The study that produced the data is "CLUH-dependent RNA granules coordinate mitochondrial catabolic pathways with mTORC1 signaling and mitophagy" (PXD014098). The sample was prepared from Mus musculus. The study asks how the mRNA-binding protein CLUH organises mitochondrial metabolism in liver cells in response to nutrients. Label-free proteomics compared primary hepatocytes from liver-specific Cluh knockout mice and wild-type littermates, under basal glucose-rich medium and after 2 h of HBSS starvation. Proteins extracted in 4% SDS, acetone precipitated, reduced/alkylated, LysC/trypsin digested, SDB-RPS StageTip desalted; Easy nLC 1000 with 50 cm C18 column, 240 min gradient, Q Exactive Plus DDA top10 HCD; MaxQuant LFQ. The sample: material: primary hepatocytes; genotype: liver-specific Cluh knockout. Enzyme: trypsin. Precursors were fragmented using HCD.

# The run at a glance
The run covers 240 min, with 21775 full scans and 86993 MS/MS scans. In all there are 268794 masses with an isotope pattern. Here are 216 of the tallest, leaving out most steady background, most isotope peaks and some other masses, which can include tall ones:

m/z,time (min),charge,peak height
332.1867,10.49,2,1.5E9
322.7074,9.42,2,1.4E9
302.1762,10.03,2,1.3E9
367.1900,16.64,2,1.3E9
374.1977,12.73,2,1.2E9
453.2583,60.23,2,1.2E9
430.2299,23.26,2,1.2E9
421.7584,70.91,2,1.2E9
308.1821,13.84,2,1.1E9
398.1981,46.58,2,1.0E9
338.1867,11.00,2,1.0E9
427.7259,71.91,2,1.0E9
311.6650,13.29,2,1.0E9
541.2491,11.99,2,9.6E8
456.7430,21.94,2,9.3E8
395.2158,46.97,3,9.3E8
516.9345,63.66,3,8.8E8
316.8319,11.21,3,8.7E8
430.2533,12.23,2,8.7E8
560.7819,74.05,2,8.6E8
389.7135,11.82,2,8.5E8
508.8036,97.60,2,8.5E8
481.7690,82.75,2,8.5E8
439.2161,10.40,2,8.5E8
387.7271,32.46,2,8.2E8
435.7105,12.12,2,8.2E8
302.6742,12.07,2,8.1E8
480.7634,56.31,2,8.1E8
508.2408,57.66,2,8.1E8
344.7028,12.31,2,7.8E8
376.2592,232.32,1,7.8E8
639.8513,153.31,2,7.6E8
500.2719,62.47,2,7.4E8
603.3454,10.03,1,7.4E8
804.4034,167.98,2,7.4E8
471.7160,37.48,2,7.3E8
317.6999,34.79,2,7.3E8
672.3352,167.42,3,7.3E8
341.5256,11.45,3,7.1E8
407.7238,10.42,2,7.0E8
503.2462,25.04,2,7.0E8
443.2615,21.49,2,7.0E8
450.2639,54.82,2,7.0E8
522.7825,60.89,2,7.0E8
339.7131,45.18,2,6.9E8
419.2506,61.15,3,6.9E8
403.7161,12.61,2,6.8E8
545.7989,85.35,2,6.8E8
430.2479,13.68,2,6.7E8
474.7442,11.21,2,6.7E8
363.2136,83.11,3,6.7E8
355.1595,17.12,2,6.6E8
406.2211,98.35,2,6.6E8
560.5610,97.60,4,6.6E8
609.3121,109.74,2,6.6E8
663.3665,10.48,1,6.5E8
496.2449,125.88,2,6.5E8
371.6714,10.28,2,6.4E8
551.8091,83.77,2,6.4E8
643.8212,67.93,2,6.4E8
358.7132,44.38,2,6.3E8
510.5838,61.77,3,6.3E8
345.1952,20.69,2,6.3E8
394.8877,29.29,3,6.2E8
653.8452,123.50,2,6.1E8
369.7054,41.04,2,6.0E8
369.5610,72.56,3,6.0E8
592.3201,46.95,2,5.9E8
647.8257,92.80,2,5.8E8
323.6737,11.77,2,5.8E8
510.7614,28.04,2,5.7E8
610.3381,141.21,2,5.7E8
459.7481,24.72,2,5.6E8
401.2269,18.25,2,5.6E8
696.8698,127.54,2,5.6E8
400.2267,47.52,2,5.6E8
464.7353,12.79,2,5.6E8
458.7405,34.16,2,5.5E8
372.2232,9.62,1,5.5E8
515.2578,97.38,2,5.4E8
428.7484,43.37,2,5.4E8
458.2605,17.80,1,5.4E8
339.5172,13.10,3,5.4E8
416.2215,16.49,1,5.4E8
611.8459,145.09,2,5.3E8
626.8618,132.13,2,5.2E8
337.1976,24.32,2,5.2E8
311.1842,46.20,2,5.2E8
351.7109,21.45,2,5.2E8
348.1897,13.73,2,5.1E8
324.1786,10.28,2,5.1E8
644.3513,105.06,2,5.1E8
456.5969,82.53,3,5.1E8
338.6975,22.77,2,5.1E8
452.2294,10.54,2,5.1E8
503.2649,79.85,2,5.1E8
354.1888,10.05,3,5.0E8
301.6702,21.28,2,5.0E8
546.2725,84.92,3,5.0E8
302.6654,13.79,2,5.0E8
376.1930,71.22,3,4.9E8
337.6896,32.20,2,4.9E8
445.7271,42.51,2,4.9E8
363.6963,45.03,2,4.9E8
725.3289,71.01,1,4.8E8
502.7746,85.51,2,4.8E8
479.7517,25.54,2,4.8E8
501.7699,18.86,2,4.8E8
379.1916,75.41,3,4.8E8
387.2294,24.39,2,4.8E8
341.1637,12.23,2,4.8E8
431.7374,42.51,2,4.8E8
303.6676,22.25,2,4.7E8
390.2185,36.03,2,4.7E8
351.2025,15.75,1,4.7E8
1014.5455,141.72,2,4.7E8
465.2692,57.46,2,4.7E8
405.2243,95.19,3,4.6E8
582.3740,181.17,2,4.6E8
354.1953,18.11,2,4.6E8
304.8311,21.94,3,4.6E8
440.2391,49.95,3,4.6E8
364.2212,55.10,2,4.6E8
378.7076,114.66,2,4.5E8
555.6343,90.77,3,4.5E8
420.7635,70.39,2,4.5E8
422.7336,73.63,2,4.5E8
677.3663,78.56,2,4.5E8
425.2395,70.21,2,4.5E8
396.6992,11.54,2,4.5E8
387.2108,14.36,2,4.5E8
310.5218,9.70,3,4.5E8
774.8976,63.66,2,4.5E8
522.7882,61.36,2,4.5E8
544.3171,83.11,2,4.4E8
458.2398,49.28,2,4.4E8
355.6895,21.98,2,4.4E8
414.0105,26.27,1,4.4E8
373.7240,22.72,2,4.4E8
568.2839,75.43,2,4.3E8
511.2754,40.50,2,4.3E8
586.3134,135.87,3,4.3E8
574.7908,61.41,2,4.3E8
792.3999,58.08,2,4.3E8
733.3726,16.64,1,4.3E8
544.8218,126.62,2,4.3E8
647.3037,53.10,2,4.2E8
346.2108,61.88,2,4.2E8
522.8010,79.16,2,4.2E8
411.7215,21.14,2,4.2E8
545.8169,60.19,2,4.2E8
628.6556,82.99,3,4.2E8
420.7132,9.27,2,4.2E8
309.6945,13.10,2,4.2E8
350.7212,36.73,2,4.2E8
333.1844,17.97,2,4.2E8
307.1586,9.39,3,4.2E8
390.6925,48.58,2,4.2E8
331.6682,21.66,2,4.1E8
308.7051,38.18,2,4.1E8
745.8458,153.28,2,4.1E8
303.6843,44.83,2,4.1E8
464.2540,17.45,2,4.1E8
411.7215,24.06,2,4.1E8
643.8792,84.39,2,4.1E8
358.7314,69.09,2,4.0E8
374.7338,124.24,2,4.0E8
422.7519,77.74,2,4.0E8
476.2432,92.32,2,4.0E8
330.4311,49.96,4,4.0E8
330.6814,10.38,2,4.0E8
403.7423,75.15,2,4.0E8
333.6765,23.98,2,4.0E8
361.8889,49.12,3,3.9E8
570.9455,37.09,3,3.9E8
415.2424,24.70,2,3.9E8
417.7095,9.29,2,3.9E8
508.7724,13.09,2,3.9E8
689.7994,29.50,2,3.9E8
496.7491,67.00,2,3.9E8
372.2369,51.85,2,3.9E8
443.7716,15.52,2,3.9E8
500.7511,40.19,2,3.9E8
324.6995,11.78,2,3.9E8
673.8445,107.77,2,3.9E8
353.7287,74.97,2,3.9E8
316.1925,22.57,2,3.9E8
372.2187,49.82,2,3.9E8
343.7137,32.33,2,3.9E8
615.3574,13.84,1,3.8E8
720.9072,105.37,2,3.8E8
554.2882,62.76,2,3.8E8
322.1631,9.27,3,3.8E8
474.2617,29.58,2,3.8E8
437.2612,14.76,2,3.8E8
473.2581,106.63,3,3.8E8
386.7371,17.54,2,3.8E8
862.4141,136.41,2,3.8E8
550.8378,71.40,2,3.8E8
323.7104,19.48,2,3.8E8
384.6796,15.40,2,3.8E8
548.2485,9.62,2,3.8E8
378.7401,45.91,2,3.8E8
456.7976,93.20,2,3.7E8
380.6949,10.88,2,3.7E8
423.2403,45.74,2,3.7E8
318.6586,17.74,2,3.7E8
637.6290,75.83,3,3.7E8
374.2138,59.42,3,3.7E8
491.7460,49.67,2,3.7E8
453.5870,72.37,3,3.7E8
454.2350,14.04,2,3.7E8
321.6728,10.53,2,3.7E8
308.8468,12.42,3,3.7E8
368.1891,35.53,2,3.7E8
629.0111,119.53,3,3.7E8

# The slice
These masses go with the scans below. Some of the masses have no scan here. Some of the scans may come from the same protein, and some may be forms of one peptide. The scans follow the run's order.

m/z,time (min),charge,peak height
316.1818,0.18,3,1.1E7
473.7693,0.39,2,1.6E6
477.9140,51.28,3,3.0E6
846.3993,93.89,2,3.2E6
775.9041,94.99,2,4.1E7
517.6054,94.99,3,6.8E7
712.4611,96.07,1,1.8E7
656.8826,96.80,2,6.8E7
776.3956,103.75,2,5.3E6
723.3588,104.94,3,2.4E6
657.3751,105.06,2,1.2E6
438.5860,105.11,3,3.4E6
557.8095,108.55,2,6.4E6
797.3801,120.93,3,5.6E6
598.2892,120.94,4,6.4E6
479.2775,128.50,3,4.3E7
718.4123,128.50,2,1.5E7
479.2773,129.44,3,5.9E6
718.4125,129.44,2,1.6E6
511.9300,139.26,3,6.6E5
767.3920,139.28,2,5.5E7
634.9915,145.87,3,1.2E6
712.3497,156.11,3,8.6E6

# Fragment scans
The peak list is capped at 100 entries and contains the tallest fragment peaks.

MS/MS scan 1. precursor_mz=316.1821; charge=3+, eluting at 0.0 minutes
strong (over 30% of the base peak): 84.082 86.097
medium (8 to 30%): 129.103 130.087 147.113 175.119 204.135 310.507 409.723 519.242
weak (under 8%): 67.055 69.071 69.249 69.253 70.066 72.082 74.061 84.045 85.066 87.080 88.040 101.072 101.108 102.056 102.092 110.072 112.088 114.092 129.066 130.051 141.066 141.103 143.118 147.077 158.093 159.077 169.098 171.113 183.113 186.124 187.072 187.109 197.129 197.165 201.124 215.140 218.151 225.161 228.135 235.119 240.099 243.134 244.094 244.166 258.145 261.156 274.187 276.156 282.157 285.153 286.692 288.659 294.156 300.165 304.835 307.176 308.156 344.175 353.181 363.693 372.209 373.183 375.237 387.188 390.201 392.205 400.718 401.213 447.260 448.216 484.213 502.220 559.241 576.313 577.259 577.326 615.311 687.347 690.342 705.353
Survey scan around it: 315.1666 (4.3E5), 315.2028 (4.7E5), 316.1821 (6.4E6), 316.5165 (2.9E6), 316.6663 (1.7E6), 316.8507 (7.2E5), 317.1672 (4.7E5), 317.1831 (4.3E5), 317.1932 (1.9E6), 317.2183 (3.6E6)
Suggested sequence: KIETRDGK, 99%
From: Keratin, type II cytoskeletal 8 (Krt8, P11679) (or a close relative)
Fragment matches:
74.061	y(1)++
84.045	E-H2O immonium
84.082	K-NH3 immonium
86.097	L/I immonium
88.040	D immonium
101.108	a(1)
102.056	E immonium
112.088	R-NH3 immonium
129.103	y(1)-H2O
130.087	y(1)-NH3
147.113	y(1)
186.124	y(2)-H2O
187.109	y(2)-NH3
204.135	y(2)
215.140	internal-IE-CO
225.161	b(2)-NH3
243.134	internal-IE
288.659	y(5)++
310.507	parent-NH3+++
344.175	y(6)-H2O++
353.181	y(6)++
363.693	b(6)-NH3++
372.209	b(6)++
373.183	internal-TRD
392.205	b(7)-NH3++
400.718	b(7)++
401.213	y(7)-NH3++
409.723	y(7)++
576.313	y(5)
687.347	y(6)-H2O
705.353	y(6)

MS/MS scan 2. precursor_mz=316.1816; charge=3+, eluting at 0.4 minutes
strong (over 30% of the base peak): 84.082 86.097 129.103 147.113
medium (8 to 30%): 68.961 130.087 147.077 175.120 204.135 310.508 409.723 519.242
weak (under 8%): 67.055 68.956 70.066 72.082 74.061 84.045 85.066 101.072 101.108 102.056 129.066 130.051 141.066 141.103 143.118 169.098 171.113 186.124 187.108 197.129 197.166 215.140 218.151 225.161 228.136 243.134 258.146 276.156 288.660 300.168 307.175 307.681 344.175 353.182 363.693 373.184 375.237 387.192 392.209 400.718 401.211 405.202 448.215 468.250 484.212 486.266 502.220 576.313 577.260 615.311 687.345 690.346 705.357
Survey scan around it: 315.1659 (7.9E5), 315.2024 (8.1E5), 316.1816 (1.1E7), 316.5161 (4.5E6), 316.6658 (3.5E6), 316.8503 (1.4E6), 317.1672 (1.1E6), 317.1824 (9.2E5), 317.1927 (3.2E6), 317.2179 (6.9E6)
The same precursor as scan 1 and at about the same time. Shared peaks include that scan's y(1), y(1)++, y(2), y(5), y(5)++, y(6), y(6)++ and y(7)++.
Suggested sequence: KIETRDGK, 99%
From: Keratin, type II cytoskeletal 8 (Krt8, P11679) (or a close relative)
Fragment matches:
74.061	y(1)++
84.045	E-H2O immonium
84.082	K-NH3 immonium
86.097	L/I immonium
101.108	a(1)
102.056	E immonium
129.103	y(1)-H2O
130.087	y(1)-NH3
147.113	y(1)
186.124	y(2)-H2O
187.108	y(2)-NH3
204.135	y(2)
215.140	internal-IE-CO
225.161	b(2)-NH3
243.134	internal-IE
288.660	y(5)++
310.508	parent-NH3+++
344.175	y(6)-H2O++
353.182	y(6)++
363.693	b(6)-NH3++
373.184	internal-TRD
392.209	b(7)-NH3++
400.718	b(7)++
401.211	y(7)-NH3++
409.723	y(7)++
576.313	y(5)
687.345	y(6)-H2O
705.357	y(6)

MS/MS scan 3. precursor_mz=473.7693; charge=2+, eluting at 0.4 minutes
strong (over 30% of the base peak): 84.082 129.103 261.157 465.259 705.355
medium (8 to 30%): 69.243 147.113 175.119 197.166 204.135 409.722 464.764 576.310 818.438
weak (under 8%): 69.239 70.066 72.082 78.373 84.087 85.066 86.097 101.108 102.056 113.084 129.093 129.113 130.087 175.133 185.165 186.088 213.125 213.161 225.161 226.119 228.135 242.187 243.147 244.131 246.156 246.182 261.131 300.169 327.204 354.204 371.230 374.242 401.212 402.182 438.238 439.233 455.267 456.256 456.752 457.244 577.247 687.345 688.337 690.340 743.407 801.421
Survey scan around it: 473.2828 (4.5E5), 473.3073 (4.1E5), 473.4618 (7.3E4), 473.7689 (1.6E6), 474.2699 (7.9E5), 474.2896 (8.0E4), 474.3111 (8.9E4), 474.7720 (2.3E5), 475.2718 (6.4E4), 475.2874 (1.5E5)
Same neutral mass as scan 1, at another charge and at about the same time. Shared peaks include that scan's y(1), y(2), y(5), y(6) and y(7)++.
Suggested sequence: KIETRDGK, 99%
From: Keratin, type II cytoskeletal 8 (Krt8, P11679) (or a close relative)
Fragment matches:
84.082	K-NH3 immonium
86.097	L/I immonium
101.108	a(1)
102.056	E immonium
129.103	y(1)-H2O
129.113	R immonium
130.087	y(1)-NH3
147.113	y(1)
204.135	y(2)
225.161	b(2)-NH3
242.187	b(2)
354.204	b(3)-NH3
371.230	b(3)
401.212	y(7)-NH3++
409.722	y(7)++
464.764	parent-H2O++
465.259	parent-NH3++
576.310	y(5)
687.345	y(6)-H2O
705.355	y(6)
743.407	b(6)
818.438	y(7)

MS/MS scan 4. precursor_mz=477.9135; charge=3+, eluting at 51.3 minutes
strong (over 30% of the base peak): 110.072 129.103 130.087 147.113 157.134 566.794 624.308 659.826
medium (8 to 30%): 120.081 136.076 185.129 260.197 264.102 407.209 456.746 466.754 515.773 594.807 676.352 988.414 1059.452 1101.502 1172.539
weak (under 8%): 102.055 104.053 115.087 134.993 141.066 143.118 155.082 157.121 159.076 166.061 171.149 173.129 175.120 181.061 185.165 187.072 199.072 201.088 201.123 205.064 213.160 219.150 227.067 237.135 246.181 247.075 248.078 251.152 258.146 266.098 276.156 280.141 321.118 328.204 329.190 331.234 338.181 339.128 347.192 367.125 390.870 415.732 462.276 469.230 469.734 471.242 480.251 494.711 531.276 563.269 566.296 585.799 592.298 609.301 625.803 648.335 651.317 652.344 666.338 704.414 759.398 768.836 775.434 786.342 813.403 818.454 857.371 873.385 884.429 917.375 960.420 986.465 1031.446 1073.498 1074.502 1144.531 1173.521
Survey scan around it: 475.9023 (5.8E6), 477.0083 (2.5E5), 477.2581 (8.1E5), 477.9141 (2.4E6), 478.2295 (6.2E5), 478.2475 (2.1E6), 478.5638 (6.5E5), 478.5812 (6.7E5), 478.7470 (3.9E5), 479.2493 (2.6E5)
Suggested sequence: IADAEQRGEMAIK, 95%
From: Keratin, type II cytoskeletal 8 (Krt8, P11679) (or a close relative)
Fragment matches:
102.055	E immonium
104.053	M immonium
129.103	y(1)-H2O
130.087	y(1)-NH3
147.113	y(1)
157.134	a(2)
159.076	internal-AD-CO
185.129	b(2)
187.072	internal-AD
201.088	internal-AE
260.197	y(2)
331.234	y(3)
462.276	y(4)
466.754	y(8)++
531.276	y(9)++
566.794	y(10)++
624.308	y(11)++
648.335	y(6)
651.317	y(12)-NH3++
659.826	y(12)++
1101.502	b(10)
1172.539	b(11)

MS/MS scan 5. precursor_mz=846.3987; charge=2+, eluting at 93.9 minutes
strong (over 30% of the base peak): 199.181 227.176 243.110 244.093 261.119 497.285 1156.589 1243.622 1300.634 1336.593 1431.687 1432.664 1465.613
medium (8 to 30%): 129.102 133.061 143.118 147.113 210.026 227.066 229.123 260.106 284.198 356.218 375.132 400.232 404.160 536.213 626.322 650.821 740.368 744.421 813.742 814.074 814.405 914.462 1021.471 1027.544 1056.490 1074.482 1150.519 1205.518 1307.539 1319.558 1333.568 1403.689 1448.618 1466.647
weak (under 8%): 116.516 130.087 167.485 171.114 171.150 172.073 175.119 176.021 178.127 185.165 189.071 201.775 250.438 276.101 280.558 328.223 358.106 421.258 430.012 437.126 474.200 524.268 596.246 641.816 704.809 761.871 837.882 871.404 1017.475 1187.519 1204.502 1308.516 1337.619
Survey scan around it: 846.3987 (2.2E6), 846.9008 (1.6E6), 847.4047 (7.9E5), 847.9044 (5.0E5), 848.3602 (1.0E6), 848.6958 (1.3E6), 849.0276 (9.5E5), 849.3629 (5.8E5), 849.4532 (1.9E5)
Suggested sequence: LLEGEESRLESGMQN, 99%
From: Keratin, type II cytoskeletal 8 (Krt8, P11679) (or a close relative)
Fragment matches:
133.061	y(1)
189.071	internal-GM
199.181	a(2)
227.176	b(2)
243.110	y(2)-H2O
244.093	y(2)-NH3
260.106	internal-MQ
261.119	y(2)
276.101	internal-SGM
328.223	a(3)
356.218	b(3)
375.132	y(3)-NH3
404.160	internal-SGMQ
524.268	b(5)-H2O
536.213	y(5)
641.816	b(12)-H2O++
650.821	b(12)++
837.882	parent-NH3++
914.462	b(8)
1021.471	y(9)
1027.544	b(9)
1150.519	y(10)
1156.589	b(10)
1243.622	b(11)
1300.634	b(12)
1319.558	y(12)-NH3
1336.593	y(12)
1403.689	a(13)
1431.687	b(13)
1448.618	y(13)-NH3
1465.613	y(13)

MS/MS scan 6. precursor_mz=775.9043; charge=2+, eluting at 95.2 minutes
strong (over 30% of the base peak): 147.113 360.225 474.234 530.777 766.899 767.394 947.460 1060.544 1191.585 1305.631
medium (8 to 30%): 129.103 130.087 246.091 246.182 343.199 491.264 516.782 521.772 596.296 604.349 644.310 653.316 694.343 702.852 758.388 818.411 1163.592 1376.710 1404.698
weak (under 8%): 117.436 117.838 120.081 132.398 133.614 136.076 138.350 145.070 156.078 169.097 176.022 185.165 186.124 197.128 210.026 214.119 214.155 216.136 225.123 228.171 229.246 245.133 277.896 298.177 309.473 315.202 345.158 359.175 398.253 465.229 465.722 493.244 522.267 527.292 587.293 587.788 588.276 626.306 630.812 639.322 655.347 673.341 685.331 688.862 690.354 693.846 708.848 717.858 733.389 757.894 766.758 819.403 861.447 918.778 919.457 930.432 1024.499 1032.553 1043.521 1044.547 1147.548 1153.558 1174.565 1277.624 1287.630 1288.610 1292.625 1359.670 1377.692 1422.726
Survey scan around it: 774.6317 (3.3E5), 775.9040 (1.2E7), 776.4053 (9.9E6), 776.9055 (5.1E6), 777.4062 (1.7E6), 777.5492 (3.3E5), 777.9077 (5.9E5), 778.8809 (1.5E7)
Suggested sequence: QLREYQELMNVK, 99%
From: Keratin, type II cytoskeletal 8 (Krt8, P11679) (or a close relative)
Fragment matches:
129.103	y(1)-H2O
130.087	y(1)-NH3
136.076	Y immonium
147.113	y(1)
186.124	internal-NV-CO
214.119	internal-NV
214.155	a(2)
225.123	b(2)-NH3
228.171	y(2)-H2O
245.133	internal-LM
246.091	internal-MN
246.182	y(2)
343.199	y(3)-NH3
345.158	internal-MNV
359.175	internal-LMN
360.225	y(3)
398.253	b(3)
465.229	b(7)-H2O++
465.722	b(7)-NH3++
474.234	b(7)++
491.264	y(4)
521.772	b(8)-H2O++
522.267	b(8)-NH3++
527.292	b(4)
530.777	b(8)++
587.293	b(9)-H2O++
587.788	b(9)-NH3++
596.296	b(9)++
604.349	y(5)
644.310	b(10)-H2O++
653.316	b(10)++
690.354	b(5)
693.846	b(11)-H2O++
694.343	b(11)-NH3++
702.852	b(11)++
733.389	y(6)
766.899	parent-H2O++
767.394	parent-NH3++
818.411	b(6)
861.447	y(7)
930.432	b(7)-NH3
947.460	b(7)
1032.553	a(8)
1043.521	b(8)-NH3
1060.544	b(8)
1153.558	y(9)
1163.592	a(9)
1174.565	b(9)-NH3
1191.585	b(9)
1287.630	b(10)-H2O
1288.610	b(10)-NH3
1292.625	y(10)-NH3
1305.631	b(10)
1376.710	a(11)
1404.698	b(11)
1422.726	y(11)

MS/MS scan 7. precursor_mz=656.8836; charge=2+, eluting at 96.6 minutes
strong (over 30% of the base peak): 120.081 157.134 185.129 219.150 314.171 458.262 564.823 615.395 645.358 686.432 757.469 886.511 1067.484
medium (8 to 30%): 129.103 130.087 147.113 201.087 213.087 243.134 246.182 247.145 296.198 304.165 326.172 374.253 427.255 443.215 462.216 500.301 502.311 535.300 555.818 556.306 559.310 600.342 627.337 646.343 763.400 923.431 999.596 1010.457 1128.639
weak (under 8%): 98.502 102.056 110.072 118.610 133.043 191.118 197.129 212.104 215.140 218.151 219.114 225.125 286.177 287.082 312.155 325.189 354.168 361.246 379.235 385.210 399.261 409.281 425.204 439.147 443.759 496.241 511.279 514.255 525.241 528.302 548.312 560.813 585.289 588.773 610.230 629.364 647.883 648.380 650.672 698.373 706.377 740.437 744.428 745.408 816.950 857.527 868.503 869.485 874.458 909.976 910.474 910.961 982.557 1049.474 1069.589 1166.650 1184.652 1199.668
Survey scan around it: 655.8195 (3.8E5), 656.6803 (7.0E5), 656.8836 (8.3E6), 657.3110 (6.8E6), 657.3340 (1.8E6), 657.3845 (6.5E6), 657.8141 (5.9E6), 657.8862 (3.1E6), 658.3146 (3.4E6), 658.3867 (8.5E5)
Suggested sequence: LAELEAALQRAK, 99%
From: Keratin, type II cytoskeletal 8 (Krt8, P11679) (or a close relative)
Fragment matches:
102.056	E immonium
129.103	y(1)-H2O
130.087	y(1)-NH3
147.113	y(1)
157.134	a(2)
185.129	b(2)
201.087	internal-AE
215.140	internal-EL-CO
218.151	y(2)
225.125	internal-EL-H2O
243.134	internal-EL
286.177	a(3)
314.171	b(3)
374.253	y(3)
379.235	y(7)++
385.210	internal-LEAA
399.261	a(4)
427.255	b(4)
443.215	internal-AELE
443.759	y(8)++
500.301	y(9)++
502.311	y(4)
548.312	b(10)++
555.818	y(10)-H2O++
564.823	y(10)++
600.342	y(11)++
615.395	y(5)
627.337	b(6)
647.883	parent-H2O++
648.380	parent-H2O++ iso1
686.432	y(6)
698.373	b(7)
740.437	y(7)-NH3
757.469	y(7)
868.503	y(8)-H2O
869.485	y(8)-NH3
886.511	y(8)
999.596	y(9)
1128.639	y(10)
1166.650	b(11)
1199.668	y(11)
Apparently also in the isolation window: FVGSC(+57.02)GFTPDVK [z=2] - y(2) 246.182, b(2) 247.145, b(3) 304.165, y(4) 458.262, y(5) 559.310, y(6) 706.377, y(7) 763.400, y(8) 923.431, y(9) 1010.457, y(10) 1067.484

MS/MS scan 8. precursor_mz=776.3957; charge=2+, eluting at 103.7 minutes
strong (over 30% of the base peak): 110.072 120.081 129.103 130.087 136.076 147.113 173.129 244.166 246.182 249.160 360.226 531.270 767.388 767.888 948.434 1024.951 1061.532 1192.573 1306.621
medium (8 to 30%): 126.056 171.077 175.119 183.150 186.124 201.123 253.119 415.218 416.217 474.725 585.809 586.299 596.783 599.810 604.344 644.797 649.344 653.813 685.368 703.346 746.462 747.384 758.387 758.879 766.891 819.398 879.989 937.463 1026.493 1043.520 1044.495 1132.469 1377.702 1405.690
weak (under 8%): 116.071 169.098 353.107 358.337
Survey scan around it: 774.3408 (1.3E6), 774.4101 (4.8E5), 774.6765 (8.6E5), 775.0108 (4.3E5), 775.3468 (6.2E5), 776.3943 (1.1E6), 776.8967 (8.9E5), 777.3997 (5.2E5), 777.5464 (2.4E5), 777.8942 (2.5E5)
Compared with scan 6, this peptide measures about 0.98 Da heavier. Shared peaks include that scan's y(1), y(2), y(3) and y(5). Moved by the same mass, divided by the ion's charge: scan 6's b(6) to 819.398, b(7) to 948.434, b(7)++ to 474.725, b(8) to 1061.532, b(8)++ to 531.270.
Suggested sequence: QLREYQ(+0.98)ELMNVK, 70% / Q(+0.98)LREYQELMNVK, 25%
From: Keratin, type II cytoskeletal 8 (Krt8, P11679) (or a close relative)
Fragment matches (best match):
129.103	y(1)-H2O
130.087	y(1)-NH3
136.076	Y immonium
147.113	y(1)
246.182	y(2)
360.226	y(3)
474.725	b(7)++
531.270	b(8)++
596.783	b(9)++
604.344	y(5)
644.797	b(10)-H2O++
653.813	b(10)++
703.346	b(11)++
767.388	parent-H2O++
767.888	parent-NH3++
819.398	b(6)
948.434	b(7)
1043.520	b(8)-H2O
1044.495	b(8)-NH3
1061.532	b(8)
1192.573	b(9)
1306.621	b(10)
1405.690	b(11)

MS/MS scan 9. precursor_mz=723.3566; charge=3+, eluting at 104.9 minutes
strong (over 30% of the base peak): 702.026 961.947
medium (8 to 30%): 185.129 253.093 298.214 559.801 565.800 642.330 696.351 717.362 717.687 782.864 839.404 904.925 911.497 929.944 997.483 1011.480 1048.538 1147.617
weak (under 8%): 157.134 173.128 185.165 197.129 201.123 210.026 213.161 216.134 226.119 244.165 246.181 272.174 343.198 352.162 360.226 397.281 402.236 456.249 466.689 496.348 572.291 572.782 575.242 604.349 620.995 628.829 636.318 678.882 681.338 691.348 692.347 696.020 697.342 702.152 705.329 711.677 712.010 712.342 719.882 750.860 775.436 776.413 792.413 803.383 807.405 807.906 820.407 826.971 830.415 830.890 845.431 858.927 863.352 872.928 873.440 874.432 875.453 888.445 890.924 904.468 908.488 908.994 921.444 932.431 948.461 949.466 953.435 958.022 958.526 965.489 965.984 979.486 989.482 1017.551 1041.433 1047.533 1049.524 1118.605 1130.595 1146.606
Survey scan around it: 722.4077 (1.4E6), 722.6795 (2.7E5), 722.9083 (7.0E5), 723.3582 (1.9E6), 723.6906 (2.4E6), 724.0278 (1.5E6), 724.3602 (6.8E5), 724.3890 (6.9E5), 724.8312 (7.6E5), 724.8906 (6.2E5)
Against scan 6, this peptide measures about 617.25 Da heavier. Recurring here: scan 6's y(2), y(3) and y(5). Shifted by that mass, divided by the ion's charge: that scan's b(7)++ to 782.864 (b(12)++ here), b(8)++ to 839.404 (b(13)++ here), b(9)++ to 904.925 (b(14)++ here), b(10)++ to 961.947 (b(15)++ here), b(11)++ to 1011.480 (b(16)++ here).
Suggested sequence: QDM(+15.99)ARQLREYQELMNVK, 90%
From: Keratin, type II cytoskeletal 8 (Krt8, P11679) (or a close relative)
Fragment matches:
246.181	y(2)
343.198	y(3)-NH3
360.226	y(3)
572.782	b(9)++
604.349	y(5)
642.330	y(15)+++
702.026	parent-CH4SO+++
717.362	parent-H2O+++
717.687	parent-NH3+++
782.864	b(12)++
830.890	b(13)-NH3++
839.404	b(13)++
904.925	b(14)++
953.435	b(15)-NH3++
961.947	b(15)++
1011.480	b(16)++

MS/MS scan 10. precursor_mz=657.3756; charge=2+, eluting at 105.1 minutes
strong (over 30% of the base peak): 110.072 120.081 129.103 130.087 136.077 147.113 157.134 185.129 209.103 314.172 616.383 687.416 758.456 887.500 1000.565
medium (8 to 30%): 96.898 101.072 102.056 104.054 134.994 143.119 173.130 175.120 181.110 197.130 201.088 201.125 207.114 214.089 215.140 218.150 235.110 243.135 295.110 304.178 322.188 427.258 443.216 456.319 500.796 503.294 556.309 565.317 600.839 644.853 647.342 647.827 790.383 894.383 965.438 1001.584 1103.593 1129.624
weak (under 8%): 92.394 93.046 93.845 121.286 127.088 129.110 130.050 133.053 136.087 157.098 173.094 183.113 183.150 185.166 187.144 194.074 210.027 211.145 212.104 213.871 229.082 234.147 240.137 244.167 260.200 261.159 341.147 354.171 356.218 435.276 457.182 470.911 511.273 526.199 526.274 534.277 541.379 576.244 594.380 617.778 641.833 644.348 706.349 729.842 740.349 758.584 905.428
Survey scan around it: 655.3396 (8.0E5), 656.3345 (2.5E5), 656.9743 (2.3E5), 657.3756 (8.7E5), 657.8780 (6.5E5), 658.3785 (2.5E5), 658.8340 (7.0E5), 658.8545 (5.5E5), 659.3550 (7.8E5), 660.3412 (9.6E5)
Compared with scan 7, the neutral mass is about 0.98 Da heavier. The peaks in common include scan 7's b(2), b(3), b(4), y(1) and y(2). Moved by the same mass: scan 7's y(4) to 503.294, y(5) to 616.383, y(6) to 687.416, y(7) to 758.456, y(8) to 887.500.
Suggested sequence: LAELEAALQ(+0.98)RAK, 98%
From: Keratin, type II cytoskeletal 8 (Krt8, P11679) (or a close relative)
Fragment matches:
102.056	E immonium
129.103	y(1)-H2O
130.087	y(1)-NH3
147.113	y(1)
157.134	a(2)
173.094	internal-AE-CO
185.129	b(2)
201.088	internal-AE
201.125	y(2)-NH3
215.140	internal-EL-CO
218.150	y(2)
243.135	internal-EL
314.172	b(3)
427.258	b(4)
443.216	internal-AELE
500.796	y(9)++
503.294	y(4)
556.309	y(10)-H2O++
565.317	y(10)++
600.839	y(11)++
616.383	y(5)
687.416	y(6)
758.456	y(7)
887.500	y(8)
1129.624	y(10)

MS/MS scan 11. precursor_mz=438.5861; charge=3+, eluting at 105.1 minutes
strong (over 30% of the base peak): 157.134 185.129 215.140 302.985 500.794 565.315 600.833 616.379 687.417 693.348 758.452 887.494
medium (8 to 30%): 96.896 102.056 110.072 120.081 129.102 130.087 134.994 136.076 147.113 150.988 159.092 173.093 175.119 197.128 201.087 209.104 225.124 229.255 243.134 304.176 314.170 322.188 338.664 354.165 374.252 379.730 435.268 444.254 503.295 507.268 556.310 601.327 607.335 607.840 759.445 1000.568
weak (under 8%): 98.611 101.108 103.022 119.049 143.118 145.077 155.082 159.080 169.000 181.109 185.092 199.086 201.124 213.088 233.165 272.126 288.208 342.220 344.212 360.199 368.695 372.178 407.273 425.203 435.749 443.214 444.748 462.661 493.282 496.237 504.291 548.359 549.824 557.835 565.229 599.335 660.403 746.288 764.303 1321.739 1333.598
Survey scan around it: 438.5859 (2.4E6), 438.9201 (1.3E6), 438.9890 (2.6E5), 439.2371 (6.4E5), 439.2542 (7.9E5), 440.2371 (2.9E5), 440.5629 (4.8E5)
Same neutral mass as scan 10, in a different charge state and at about the same time. Shared peaks include that scan's y(4), y(5), y(6), y(7), y(8), y(9)++, y(10)++ and y(11)++.
Suggested sequence: LAELEAALQ(+0.98)RAK, 99%
From: Keratin, type II cytoskeletal 8 (Krt8, P11679) (or a close relative)
Fragment matches:
101.108	K immonium
102.056	E immonium
129.102	y(1)-H2O
130.087	y(1)-NH3
147.113	y(1)
157.134	a(2)
173.093	internal-AE-CO
185.129	b(2)
201.087	internal-AE
201.124	y(2)-NH3
215.140	internal-EL-CO
225.124	internal-EL-H2O
243.134	internal-EL
272.126	internal-EAA
314.170	b(3)
344.212	y(6)++
354.165	internal-ELE-H2O
372.178	internal-ELE
374.252	y(3)
379.730	y(7)++
443.214	internal-AELE
444.254	y(8)++
500.794	y(9)++
503.295	y(4)
556.310	y(10)-H2O++
565.315	y(10)++
600.833	y(11)++
616.379	y(5)
687.417	y(6)
758.452	y(7)
887.494	y(8)

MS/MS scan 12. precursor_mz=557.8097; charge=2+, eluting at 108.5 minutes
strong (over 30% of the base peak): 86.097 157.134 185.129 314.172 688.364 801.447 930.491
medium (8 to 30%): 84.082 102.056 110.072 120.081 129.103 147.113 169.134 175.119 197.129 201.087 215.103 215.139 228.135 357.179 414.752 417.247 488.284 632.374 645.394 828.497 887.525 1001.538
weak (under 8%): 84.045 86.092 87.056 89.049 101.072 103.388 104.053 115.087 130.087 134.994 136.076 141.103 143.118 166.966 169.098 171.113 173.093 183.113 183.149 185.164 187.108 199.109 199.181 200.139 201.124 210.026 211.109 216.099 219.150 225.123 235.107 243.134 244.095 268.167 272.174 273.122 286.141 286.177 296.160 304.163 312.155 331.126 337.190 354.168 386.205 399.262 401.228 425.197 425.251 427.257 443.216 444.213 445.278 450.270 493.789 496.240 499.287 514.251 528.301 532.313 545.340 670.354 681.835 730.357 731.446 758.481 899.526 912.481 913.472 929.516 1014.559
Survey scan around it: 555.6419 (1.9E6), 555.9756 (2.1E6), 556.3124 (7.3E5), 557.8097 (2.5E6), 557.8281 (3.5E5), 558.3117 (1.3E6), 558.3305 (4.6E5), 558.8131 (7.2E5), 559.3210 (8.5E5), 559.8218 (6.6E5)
Against scan 11, this peptide measures about 199.13 Da lighter. The peaks in common include scan 11's b(2) and b(3). Moved by the same mass: that scan's y(3) to 175.119 (y(1) here), y(4) to 304.163 (y(2) here), y(5) to 417.247 (y(3) here), y(6) to 488.284 (y(4) here), y(8) to 688.364 (y(6) here).
Suggested sequence: LAELEAALQ(+0.98)R, 99%
From: Keratin, type II cytoskeletal 8 (Krt8, P11679) (or a close relative)
Fragment matches:
84.045	E-H2O immonium
86.097	L/I immonium
102.056	E immonium
157.134	a(2)
173.093	internal-AE-CO
175.119	y(1)
185.129	b(2)
201.087	internal-AE
215.139	internal-EL-CO
225.123	internal-EL-H2O
243.134	internal-EL
286.177	a(3)
296.160	b(3)-H2O
304.163	y(2)
314.172	b(3)
399.262	a(4)
401.228	y(7)++
417.247	y(3)
427.257	b(4)
443.216	internal-AELE
488.284	y(4)
670.354	y(6)-H2O
688.364	y(6)
801.447	y(7)
912.481	y(8)-H2O
913.472	y(8)-NH3
930.491	y(8)

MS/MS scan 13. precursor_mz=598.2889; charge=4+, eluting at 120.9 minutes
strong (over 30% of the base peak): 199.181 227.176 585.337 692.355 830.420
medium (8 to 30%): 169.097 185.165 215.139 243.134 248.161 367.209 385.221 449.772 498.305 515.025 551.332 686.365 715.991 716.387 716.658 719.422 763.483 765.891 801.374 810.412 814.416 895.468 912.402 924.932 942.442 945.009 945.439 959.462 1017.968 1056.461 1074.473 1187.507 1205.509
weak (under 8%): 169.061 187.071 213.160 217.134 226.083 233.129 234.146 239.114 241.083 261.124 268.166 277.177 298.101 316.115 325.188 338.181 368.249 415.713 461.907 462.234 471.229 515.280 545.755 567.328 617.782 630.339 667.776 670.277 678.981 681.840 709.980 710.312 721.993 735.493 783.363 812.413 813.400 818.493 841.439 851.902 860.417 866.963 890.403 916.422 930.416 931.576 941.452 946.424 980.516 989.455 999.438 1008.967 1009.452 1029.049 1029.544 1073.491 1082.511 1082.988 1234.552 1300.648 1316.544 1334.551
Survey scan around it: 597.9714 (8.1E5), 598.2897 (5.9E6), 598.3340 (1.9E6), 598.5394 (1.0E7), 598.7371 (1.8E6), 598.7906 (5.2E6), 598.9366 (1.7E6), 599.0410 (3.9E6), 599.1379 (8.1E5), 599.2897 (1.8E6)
Relative to scan 5, the neutral mass is about 698.34 Da heavier. Shared peaks include that scan's b(2) and b(12). Moved by the same mass: that scan's y(2) to 959.462 (y(8) here), y(5) to 1234.552 (y(11) here).
Suggested sequence: LLEGEESRLESGMQ(+0.98)NMSIHTK, 99%
From: Keratin, type II cytoskeletal 8 (Krt8, P11679) (or a close relative)
Fragment matches:
169.061	internal-EG-H2O
187.071	internal-EG
199.181	a(2)
215.139	internal-LE-CO
227.176	b(2)
239.114	internal-HT
243.134	internal-LE
248.161	y(2)
316.115	internal-EGE
338.181	internal-SIH
367.209	y(3)-H2O
385.221	y(3)
415.713	y(7)++
471.229	y(8)-H2O++
498.305	y(4)
545.755	y(9)++
567.328	y(5)-H2O
585.337	y(5)
617.782	y(11)++
678.981	y(18)+++
721.993	y(19)+++
812.413	y(7)-H2O
813.400	y(7)-NH3
830.420	y(7)
851.902	y(15)-NH3++
860.417	y(15)++
916.422	y(16)-NH3++
924.932	y(16)++
941.452	y(8)-H2O
942.442	y(8)-NH3
959.462	y(8)
989.455	y(17)++
1008.967	y(18)-H2O++
1009.452	y(18)-NH3++
1017.968	y(18)++
1234.552	y(11)
1300.648	b(12)

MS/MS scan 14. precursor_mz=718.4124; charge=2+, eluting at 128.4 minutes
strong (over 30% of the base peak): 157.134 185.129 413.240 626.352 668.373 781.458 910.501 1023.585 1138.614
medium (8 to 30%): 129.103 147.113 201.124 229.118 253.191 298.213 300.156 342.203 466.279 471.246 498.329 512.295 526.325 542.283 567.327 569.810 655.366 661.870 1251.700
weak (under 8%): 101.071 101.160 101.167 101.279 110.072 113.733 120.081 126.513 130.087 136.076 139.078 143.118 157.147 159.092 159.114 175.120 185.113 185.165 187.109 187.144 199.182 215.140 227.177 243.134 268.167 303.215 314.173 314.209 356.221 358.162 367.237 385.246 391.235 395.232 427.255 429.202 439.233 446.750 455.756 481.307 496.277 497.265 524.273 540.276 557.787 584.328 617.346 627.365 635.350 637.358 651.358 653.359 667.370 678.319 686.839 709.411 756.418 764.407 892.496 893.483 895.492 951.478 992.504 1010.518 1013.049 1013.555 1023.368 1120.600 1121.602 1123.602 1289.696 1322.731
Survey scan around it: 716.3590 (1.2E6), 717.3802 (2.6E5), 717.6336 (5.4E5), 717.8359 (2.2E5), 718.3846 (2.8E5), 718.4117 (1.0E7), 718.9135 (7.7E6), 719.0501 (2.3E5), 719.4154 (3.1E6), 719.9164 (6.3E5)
Suggested sequence: LALDIEITTYRK, 99%
From: Keratin, type II cytoskeletal 8 (Krt8, P11679) (or a close relative)
Fragment matches:
129.103	y(1)-H2O
130.087	y(1)-NH3
136.076	Y immonium
147.113	y(1)
157.134	a(2)
185.129	b(2)
187.144	internal-IT-CO
201.124	internal-LD-CO
215.140	internal-IT
229.118	internal-LD
243.134	internal-IE
298.213	b(3)
300.156	internal-ALD
303.215	y(2)
342.203	internal-LDI
356.221	internal-IEI
358.162	internal-DIE
385.246	a(4)
391.235	y(6)++
395.232	b(4)-H2O
413.240	b(4)
446.750	y(7)-H2O++
455.756	y(7)++
466.279	y(3)
471.246	internal-LDIE
498.329	a(5)
512.295	y(8)++
526.325	b(5)
567.327	y(4)
569.810	y(9)++
617.346	y(10)-H2O++
626.352	y(10)++
637.358	b(6)-H2O
653.359	y(11)-NH3++
655.366	b(6)
661.870	y(11)++
668.373	y(5)
709.411	parent-H2O++
781.458	y(6)
892.496	y(7)-H2O
910.501	y(7)
1023.585	y(8)
1120.600	y(9)-H2O
1121.602	y(9)-H2O iso1
1138.614	y(9)
1251.700	y(10)
1322.731	y(11)

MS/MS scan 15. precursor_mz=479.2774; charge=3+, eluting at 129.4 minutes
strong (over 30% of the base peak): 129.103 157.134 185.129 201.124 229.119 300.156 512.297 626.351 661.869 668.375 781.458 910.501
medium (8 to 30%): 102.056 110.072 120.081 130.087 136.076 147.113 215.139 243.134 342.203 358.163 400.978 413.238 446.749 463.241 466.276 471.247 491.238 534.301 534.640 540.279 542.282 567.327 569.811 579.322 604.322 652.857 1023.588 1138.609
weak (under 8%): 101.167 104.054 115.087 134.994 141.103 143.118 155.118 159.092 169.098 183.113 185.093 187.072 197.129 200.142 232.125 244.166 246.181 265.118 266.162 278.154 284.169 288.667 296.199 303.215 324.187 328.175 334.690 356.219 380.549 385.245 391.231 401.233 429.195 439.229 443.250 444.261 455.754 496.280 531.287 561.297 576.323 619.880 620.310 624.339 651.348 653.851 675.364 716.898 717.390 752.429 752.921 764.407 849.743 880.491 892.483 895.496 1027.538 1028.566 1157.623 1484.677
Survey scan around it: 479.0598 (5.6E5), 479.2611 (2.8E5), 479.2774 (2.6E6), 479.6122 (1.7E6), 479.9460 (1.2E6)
Same neutral mass as scan 14, in a different charge state. The peaks in common include that scan's y(7), y(7)++, y(8), y(8)++, y(9), y(9)++, y(10)++ and y(11)++.
Suggested sequence: LALDIEITTYRK, 99%
From: Keratin, type II cytoskeletal 8 (Krt8, P11679) (or a close relative)
Fragment matches:
102.056	E immonium
129.103	y(1)-H2O
130.087	y(1)-NH3
136.076	Y immonium
147.113	y(1)
157.134	a(2)
185.129	b(2)
197.129	internal-IT-H2O
201.124	internal-LD-CO
215.139	internal-IT
229.119	internal-LD
243.134	internal-IE
265.118	internal-TY
284.169	y(4)++
300.156	internal-ALD
303.215	y(2)
334.690	y(5)++
342.203	internal-LDI
356.219	internal-IEI
358.163	internal-DIE
385.245	a(4)
391.231	y(6)++
413.238	b(4)
446.749	y(7)-H2O++
455.754	y(7)++
466.276	y(3)
471.247	internal-LDIE
512.297	y(8)++
561.297	y(9)-NH3++
567.327	y(4)
569.811	y(9)++
626.351	y(10)++
651.348	y(5)-NH3
661.869	y(11)++
668.375	y(5)
781.458	y(6)
892.483	y(7)-H2O
910.501	y(7)
1023.588	y(8)
1138.609	y(9)

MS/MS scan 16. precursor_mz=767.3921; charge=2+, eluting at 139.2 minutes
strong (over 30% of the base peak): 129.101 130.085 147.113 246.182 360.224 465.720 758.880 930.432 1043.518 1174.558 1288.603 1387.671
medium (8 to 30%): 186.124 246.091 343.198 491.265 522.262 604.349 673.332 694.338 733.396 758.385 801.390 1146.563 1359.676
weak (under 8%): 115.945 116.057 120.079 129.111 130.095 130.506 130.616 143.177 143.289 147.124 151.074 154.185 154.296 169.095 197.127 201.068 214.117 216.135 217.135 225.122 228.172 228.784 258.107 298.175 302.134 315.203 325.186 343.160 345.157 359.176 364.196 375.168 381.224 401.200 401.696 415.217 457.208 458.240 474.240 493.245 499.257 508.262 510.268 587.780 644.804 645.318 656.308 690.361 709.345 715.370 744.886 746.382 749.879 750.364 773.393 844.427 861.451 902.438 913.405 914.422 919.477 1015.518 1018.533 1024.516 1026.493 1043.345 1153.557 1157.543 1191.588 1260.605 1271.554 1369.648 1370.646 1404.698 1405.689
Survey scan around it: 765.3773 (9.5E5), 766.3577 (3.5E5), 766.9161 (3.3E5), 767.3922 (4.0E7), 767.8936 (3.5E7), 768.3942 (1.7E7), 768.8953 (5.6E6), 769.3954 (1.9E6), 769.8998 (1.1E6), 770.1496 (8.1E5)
Relative to scan 6, the neutral mass is about 17.02 Da lighter. Shared peaks include scan 6's y(1), y(2), y(3), y(4), y(5), y(6), y(7) and y(9). Moved by the same mass: scan 6's b(3) to 381.224, b(4) to 510.268, b(5) to 673.332, b(6) to 801.390, b(7) to 930.432.
Suggested sequence: (-17.03)-QLREYQELMNVK, 99%
From: Keratin, type II cytoskeletal 8 (Krt8, P11679) (or a close relative)
Fragment matches:
129.101	y(1)-H2O
130.085	y(1)-NH3
147.113	y(1)
197.127	a(2)
225.122	b(2)
228.172	y(2)-H2O
246.091	internal-MN
246.182	y(2)
258.107	internal-QE
343.198	y(3)-NH3
345.157	internal-MNV
359.176	internal-LMN
360.224	y(3)
364.196	b(3)-NH3
381.224	b(3)
401.200	b(6)++
457.208	b(7)-NH3++
458.240	internal-LMNV
465.720	b(7)++
474.240	y(4)-NH3
491.265	y(4)
493.245	b(4)-NH3
510.268	b(4)
522.262	b(8)++
587.780	b(9)++
604.349	y(5)
644.804	b(10)++
656.308	b(5)-NH3
673.332	b(5)
694.338	b(11)++
733.396	y(6)
758.385	parent-H2O++
758.880	parent-NH3++
773.393	a(6)
801.390	b(6)
844.427	y(7)-NH3
861.451	y(7)
902.438	a(7)
913.405	b(7)-NH3
930.432	b(7)
1015.518	a(8)
1024.516	y(8)
1026.493	b(8)-NH3
1043.518	b(8)
1146.563	a(9)
1153.557	y(9)
1174.558	b(9)
1260.605	a(10)
1288.603	b(10)
1359.676	a(11)
1369.648	b(11)-H2O
1370.646	b(11)-NH3
1387.671	b(11)

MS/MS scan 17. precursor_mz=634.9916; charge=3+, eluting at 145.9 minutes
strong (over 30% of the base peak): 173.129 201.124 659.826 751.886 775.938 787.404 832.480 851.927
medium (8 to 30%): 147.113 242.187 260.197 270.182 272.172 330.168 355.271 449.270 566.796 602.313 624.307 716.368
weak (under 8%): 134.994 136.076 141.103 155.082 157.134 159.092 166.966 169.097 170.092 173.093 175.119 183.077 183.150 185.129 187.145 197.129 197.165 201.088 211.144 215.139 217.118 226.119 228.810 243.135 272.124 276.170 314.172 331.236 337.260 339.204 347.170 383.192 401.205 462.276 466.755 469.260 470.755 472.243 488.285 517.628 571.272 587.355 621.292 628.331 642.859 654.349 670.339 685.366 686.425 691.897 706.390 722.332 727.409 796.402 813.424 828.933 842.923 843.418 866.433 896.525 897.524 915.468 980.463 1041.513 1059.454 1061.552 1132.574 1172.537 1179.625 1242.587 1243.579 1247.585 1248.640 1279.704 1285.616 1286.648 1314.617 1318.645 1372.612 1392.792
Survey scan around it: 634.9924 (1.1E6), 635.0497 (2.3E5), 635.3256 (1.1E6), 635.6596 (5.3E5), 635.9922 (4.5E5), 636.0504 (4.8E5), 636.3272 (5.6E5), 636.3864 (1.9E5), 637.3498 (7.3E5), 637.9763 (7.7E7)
Against scan 4, this peptide measures about 471.23 Da heavier. Recurring here: that scan's y(1), y(2), y(3), y(4), y(8)++, y(10)++, y(11)++ and y(12)++.
Suggested sequence: SLEAAIADAEQRGEMAIK, 99%
From: Keratin, type II cytoskeletal 8 (Krt8, P11679) (or a close relative)
Fragment matches:
147.113	y(1)
157.134	internal-AI-CO
173.093	internal-EA-CO
173.129	a(2)
183.077	internal-EA-H2O
185.129	internal-AI
201.088	internal-EA
201.124	b(2)
215.139	internal-LE-CO
242.187	y(2)-H2O
243.135	internal-LE
260.197	y(2)
272.124	internal-EAA
314.172	internal-LEA
330.168	b(3)
331.236	y(3)
383.192	b(4)-H2O
401.205	b(4)
462.276	y(4)
466.755	y(8)++
472.243	b(5)
566.796	y(10)++
624.307	y(11)++
659.826	y(12)++
716.368	y(13)++
751.886	y(14)++
787.404	y(15)++
842.923	y(16)-H2O++
843.418	y(16)-NH3++
851.927	y(16)++
915.468	y(8)-NH3
1061.552	y(9)
1132.574	y(10)
1318.645	y(12)

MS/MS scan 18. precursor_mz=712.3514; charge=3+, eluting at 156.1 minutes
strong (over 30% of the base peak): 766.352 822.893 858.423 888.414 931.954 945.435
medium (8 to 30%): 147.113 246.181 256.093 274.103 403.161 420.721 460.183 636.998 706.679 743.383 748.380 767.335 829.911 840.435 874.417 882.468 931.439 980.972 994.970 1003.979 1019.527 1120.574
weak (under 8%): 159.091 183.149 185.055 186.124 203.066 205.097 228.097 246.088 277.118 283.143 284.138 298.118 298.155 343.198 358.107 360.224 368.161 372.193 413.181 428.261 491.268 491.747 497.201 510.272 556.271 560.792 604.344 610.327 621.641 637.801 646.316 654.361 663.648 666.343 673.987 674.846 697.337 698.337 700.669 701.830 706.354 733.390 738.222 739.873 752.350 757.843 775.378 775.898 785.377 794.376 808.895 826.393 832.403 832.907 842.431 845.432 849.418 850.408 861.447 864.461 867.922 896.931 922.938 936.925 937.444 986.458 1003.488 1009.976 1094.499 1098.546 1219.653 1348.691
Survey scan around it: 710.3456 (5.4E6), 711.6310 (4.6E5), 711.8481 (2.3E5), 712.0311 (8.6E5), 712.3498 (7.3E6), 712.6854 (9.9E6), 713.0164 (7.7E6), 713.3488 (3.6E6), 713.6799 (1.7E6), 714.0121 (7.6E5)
Against scan 16, the neutral mass is about 601.26 Da heavier. Recurring here: that scan's y(1), y(2), y(3), y(4), y(5), y(6) and y(7). Shifted by that mass, divided by the ion's charge: scan 16's b(2) to 826.393 (b(7) here), b(6)++ to 701.830 (b(11)++ here), b(7)++ to 766.352 (b(12)++ here), b(8)++ to 822.893 (b(13)++ here), b(9)++ to 888.414 (b(14)++ here).
Suggested sequence: (-17.03)-QDMARQLREYQELMNVK, 99%
From: Keratin, type II cytoskeletal 8 (Krt8, P11679) (or a close relative)
Fragment matches:
147.113	y(1)
246.181	y(2)
343.198	y(3)-NH3
358.107	b(3)
360.224	y(3)
491.268	y(4)
491.747	b(8)++
556.271	b(9)++
604.344	y(5)
636.998	y(15)+++
637.801	b(10)++
701.830	b(11)++
706.354	parent-H2O+++
706.679	parent-NH3+++
733.390	y(6)
757.843	b(12)-NH3++
766.352	b(12)++
775.898	y(12)++
822.893	b(13)++
826.393	b(7)
861.447	y(7)
888.414	b(14)++
936.925	b(15)-NH3++
945.435	b(15)++
986.458	b(16)-NH3++
994.970	b(16)++
1094.499	b(9)-NH3

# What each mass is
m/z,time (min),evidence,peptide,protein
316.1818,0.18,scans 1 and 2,KIETRDGK,Krt8 (or a close relative)
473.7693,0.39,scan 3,KIETRDGK,Krt8 (or a close relative)
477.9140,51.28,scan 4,IADAEQRGEMAIK,Krt8 (or a close relative)
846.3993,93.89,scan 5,LLEGEESRLESGMQN,Krt8 (or a close relative)
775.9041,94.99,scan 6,QLREYQELMNVK,Krt8 (or a close relative)
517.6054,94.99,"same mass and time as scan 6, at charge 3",QLREYQELMNVK,Krt8 (or a close relative)
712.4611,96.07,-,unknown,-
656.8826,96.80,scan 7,LAELEAALQRAK,Krt8 (or a close relative)
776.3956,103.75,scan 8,QLREYQ(+0.98)ELMNVK (site uncertain),Krt8 (or a close relative)
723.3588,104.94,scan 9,QDM(+15.99)ARQLREYQELMNVK,Krt8 (or a close relative)
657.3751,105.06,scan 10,LAELEAALQ(+0.98)RAK,Krt8 (or a close relative)
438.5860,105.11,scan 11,LAELEAALQ(+0.98)RAK,Krt8 (or a close relative)
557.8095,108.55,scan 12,LAELEAALQ(+0.98)R,Krt8 (or a close relative)
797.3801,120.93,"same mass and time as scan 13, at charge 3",LLEGEESRLESGMQ(+0.98)NMSIHTK,Krt8 (or a close relative)
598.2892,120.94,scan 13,LLEGEESRLESGMQ(+0.98)NMSIHTK,Krt8 (or a close relative)
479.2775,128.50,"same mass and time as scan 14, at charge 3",LALDIEITTYRK,Krt8 (or a close relative)
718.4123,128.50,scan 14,LALDIEITTYRK,Krt8 (or a close relative)
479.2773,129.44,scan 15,LALDIEITTYRK,Krt8 (or a close relative)
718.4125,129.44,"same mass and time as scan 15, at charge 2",LALDIEITTYRK,Krt8 (or a close relative)
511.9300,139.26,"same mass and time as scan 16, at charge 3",(-17.03)-QLREYQELMNVK,Krt8 (or a close relative)
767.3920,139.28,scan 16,(-17.03)-QLREYQELMNVK,Krt8 (or a close relative)
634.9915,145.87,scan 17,SLEAAIADAEQRGEMAIK,Krt8 (or a close relative)
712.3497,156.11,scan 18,(-17.03)-QDMARQLREYQELMNVK,Krt8 (or a close relative)

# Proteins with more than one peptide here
- Scans 1, 2, 3, 4, 5, 6, 7, 8, 9, 10, 11, 12, 13, 14, 15, 16, 17 and 18: 10 peptides of Keratin, type II cytoskeletal 8 (Krt8, P11679). These scans cover residues 336-353, 359-420 and 472-479 of its 490 residues. 3 of the peptides could also come from a close relative.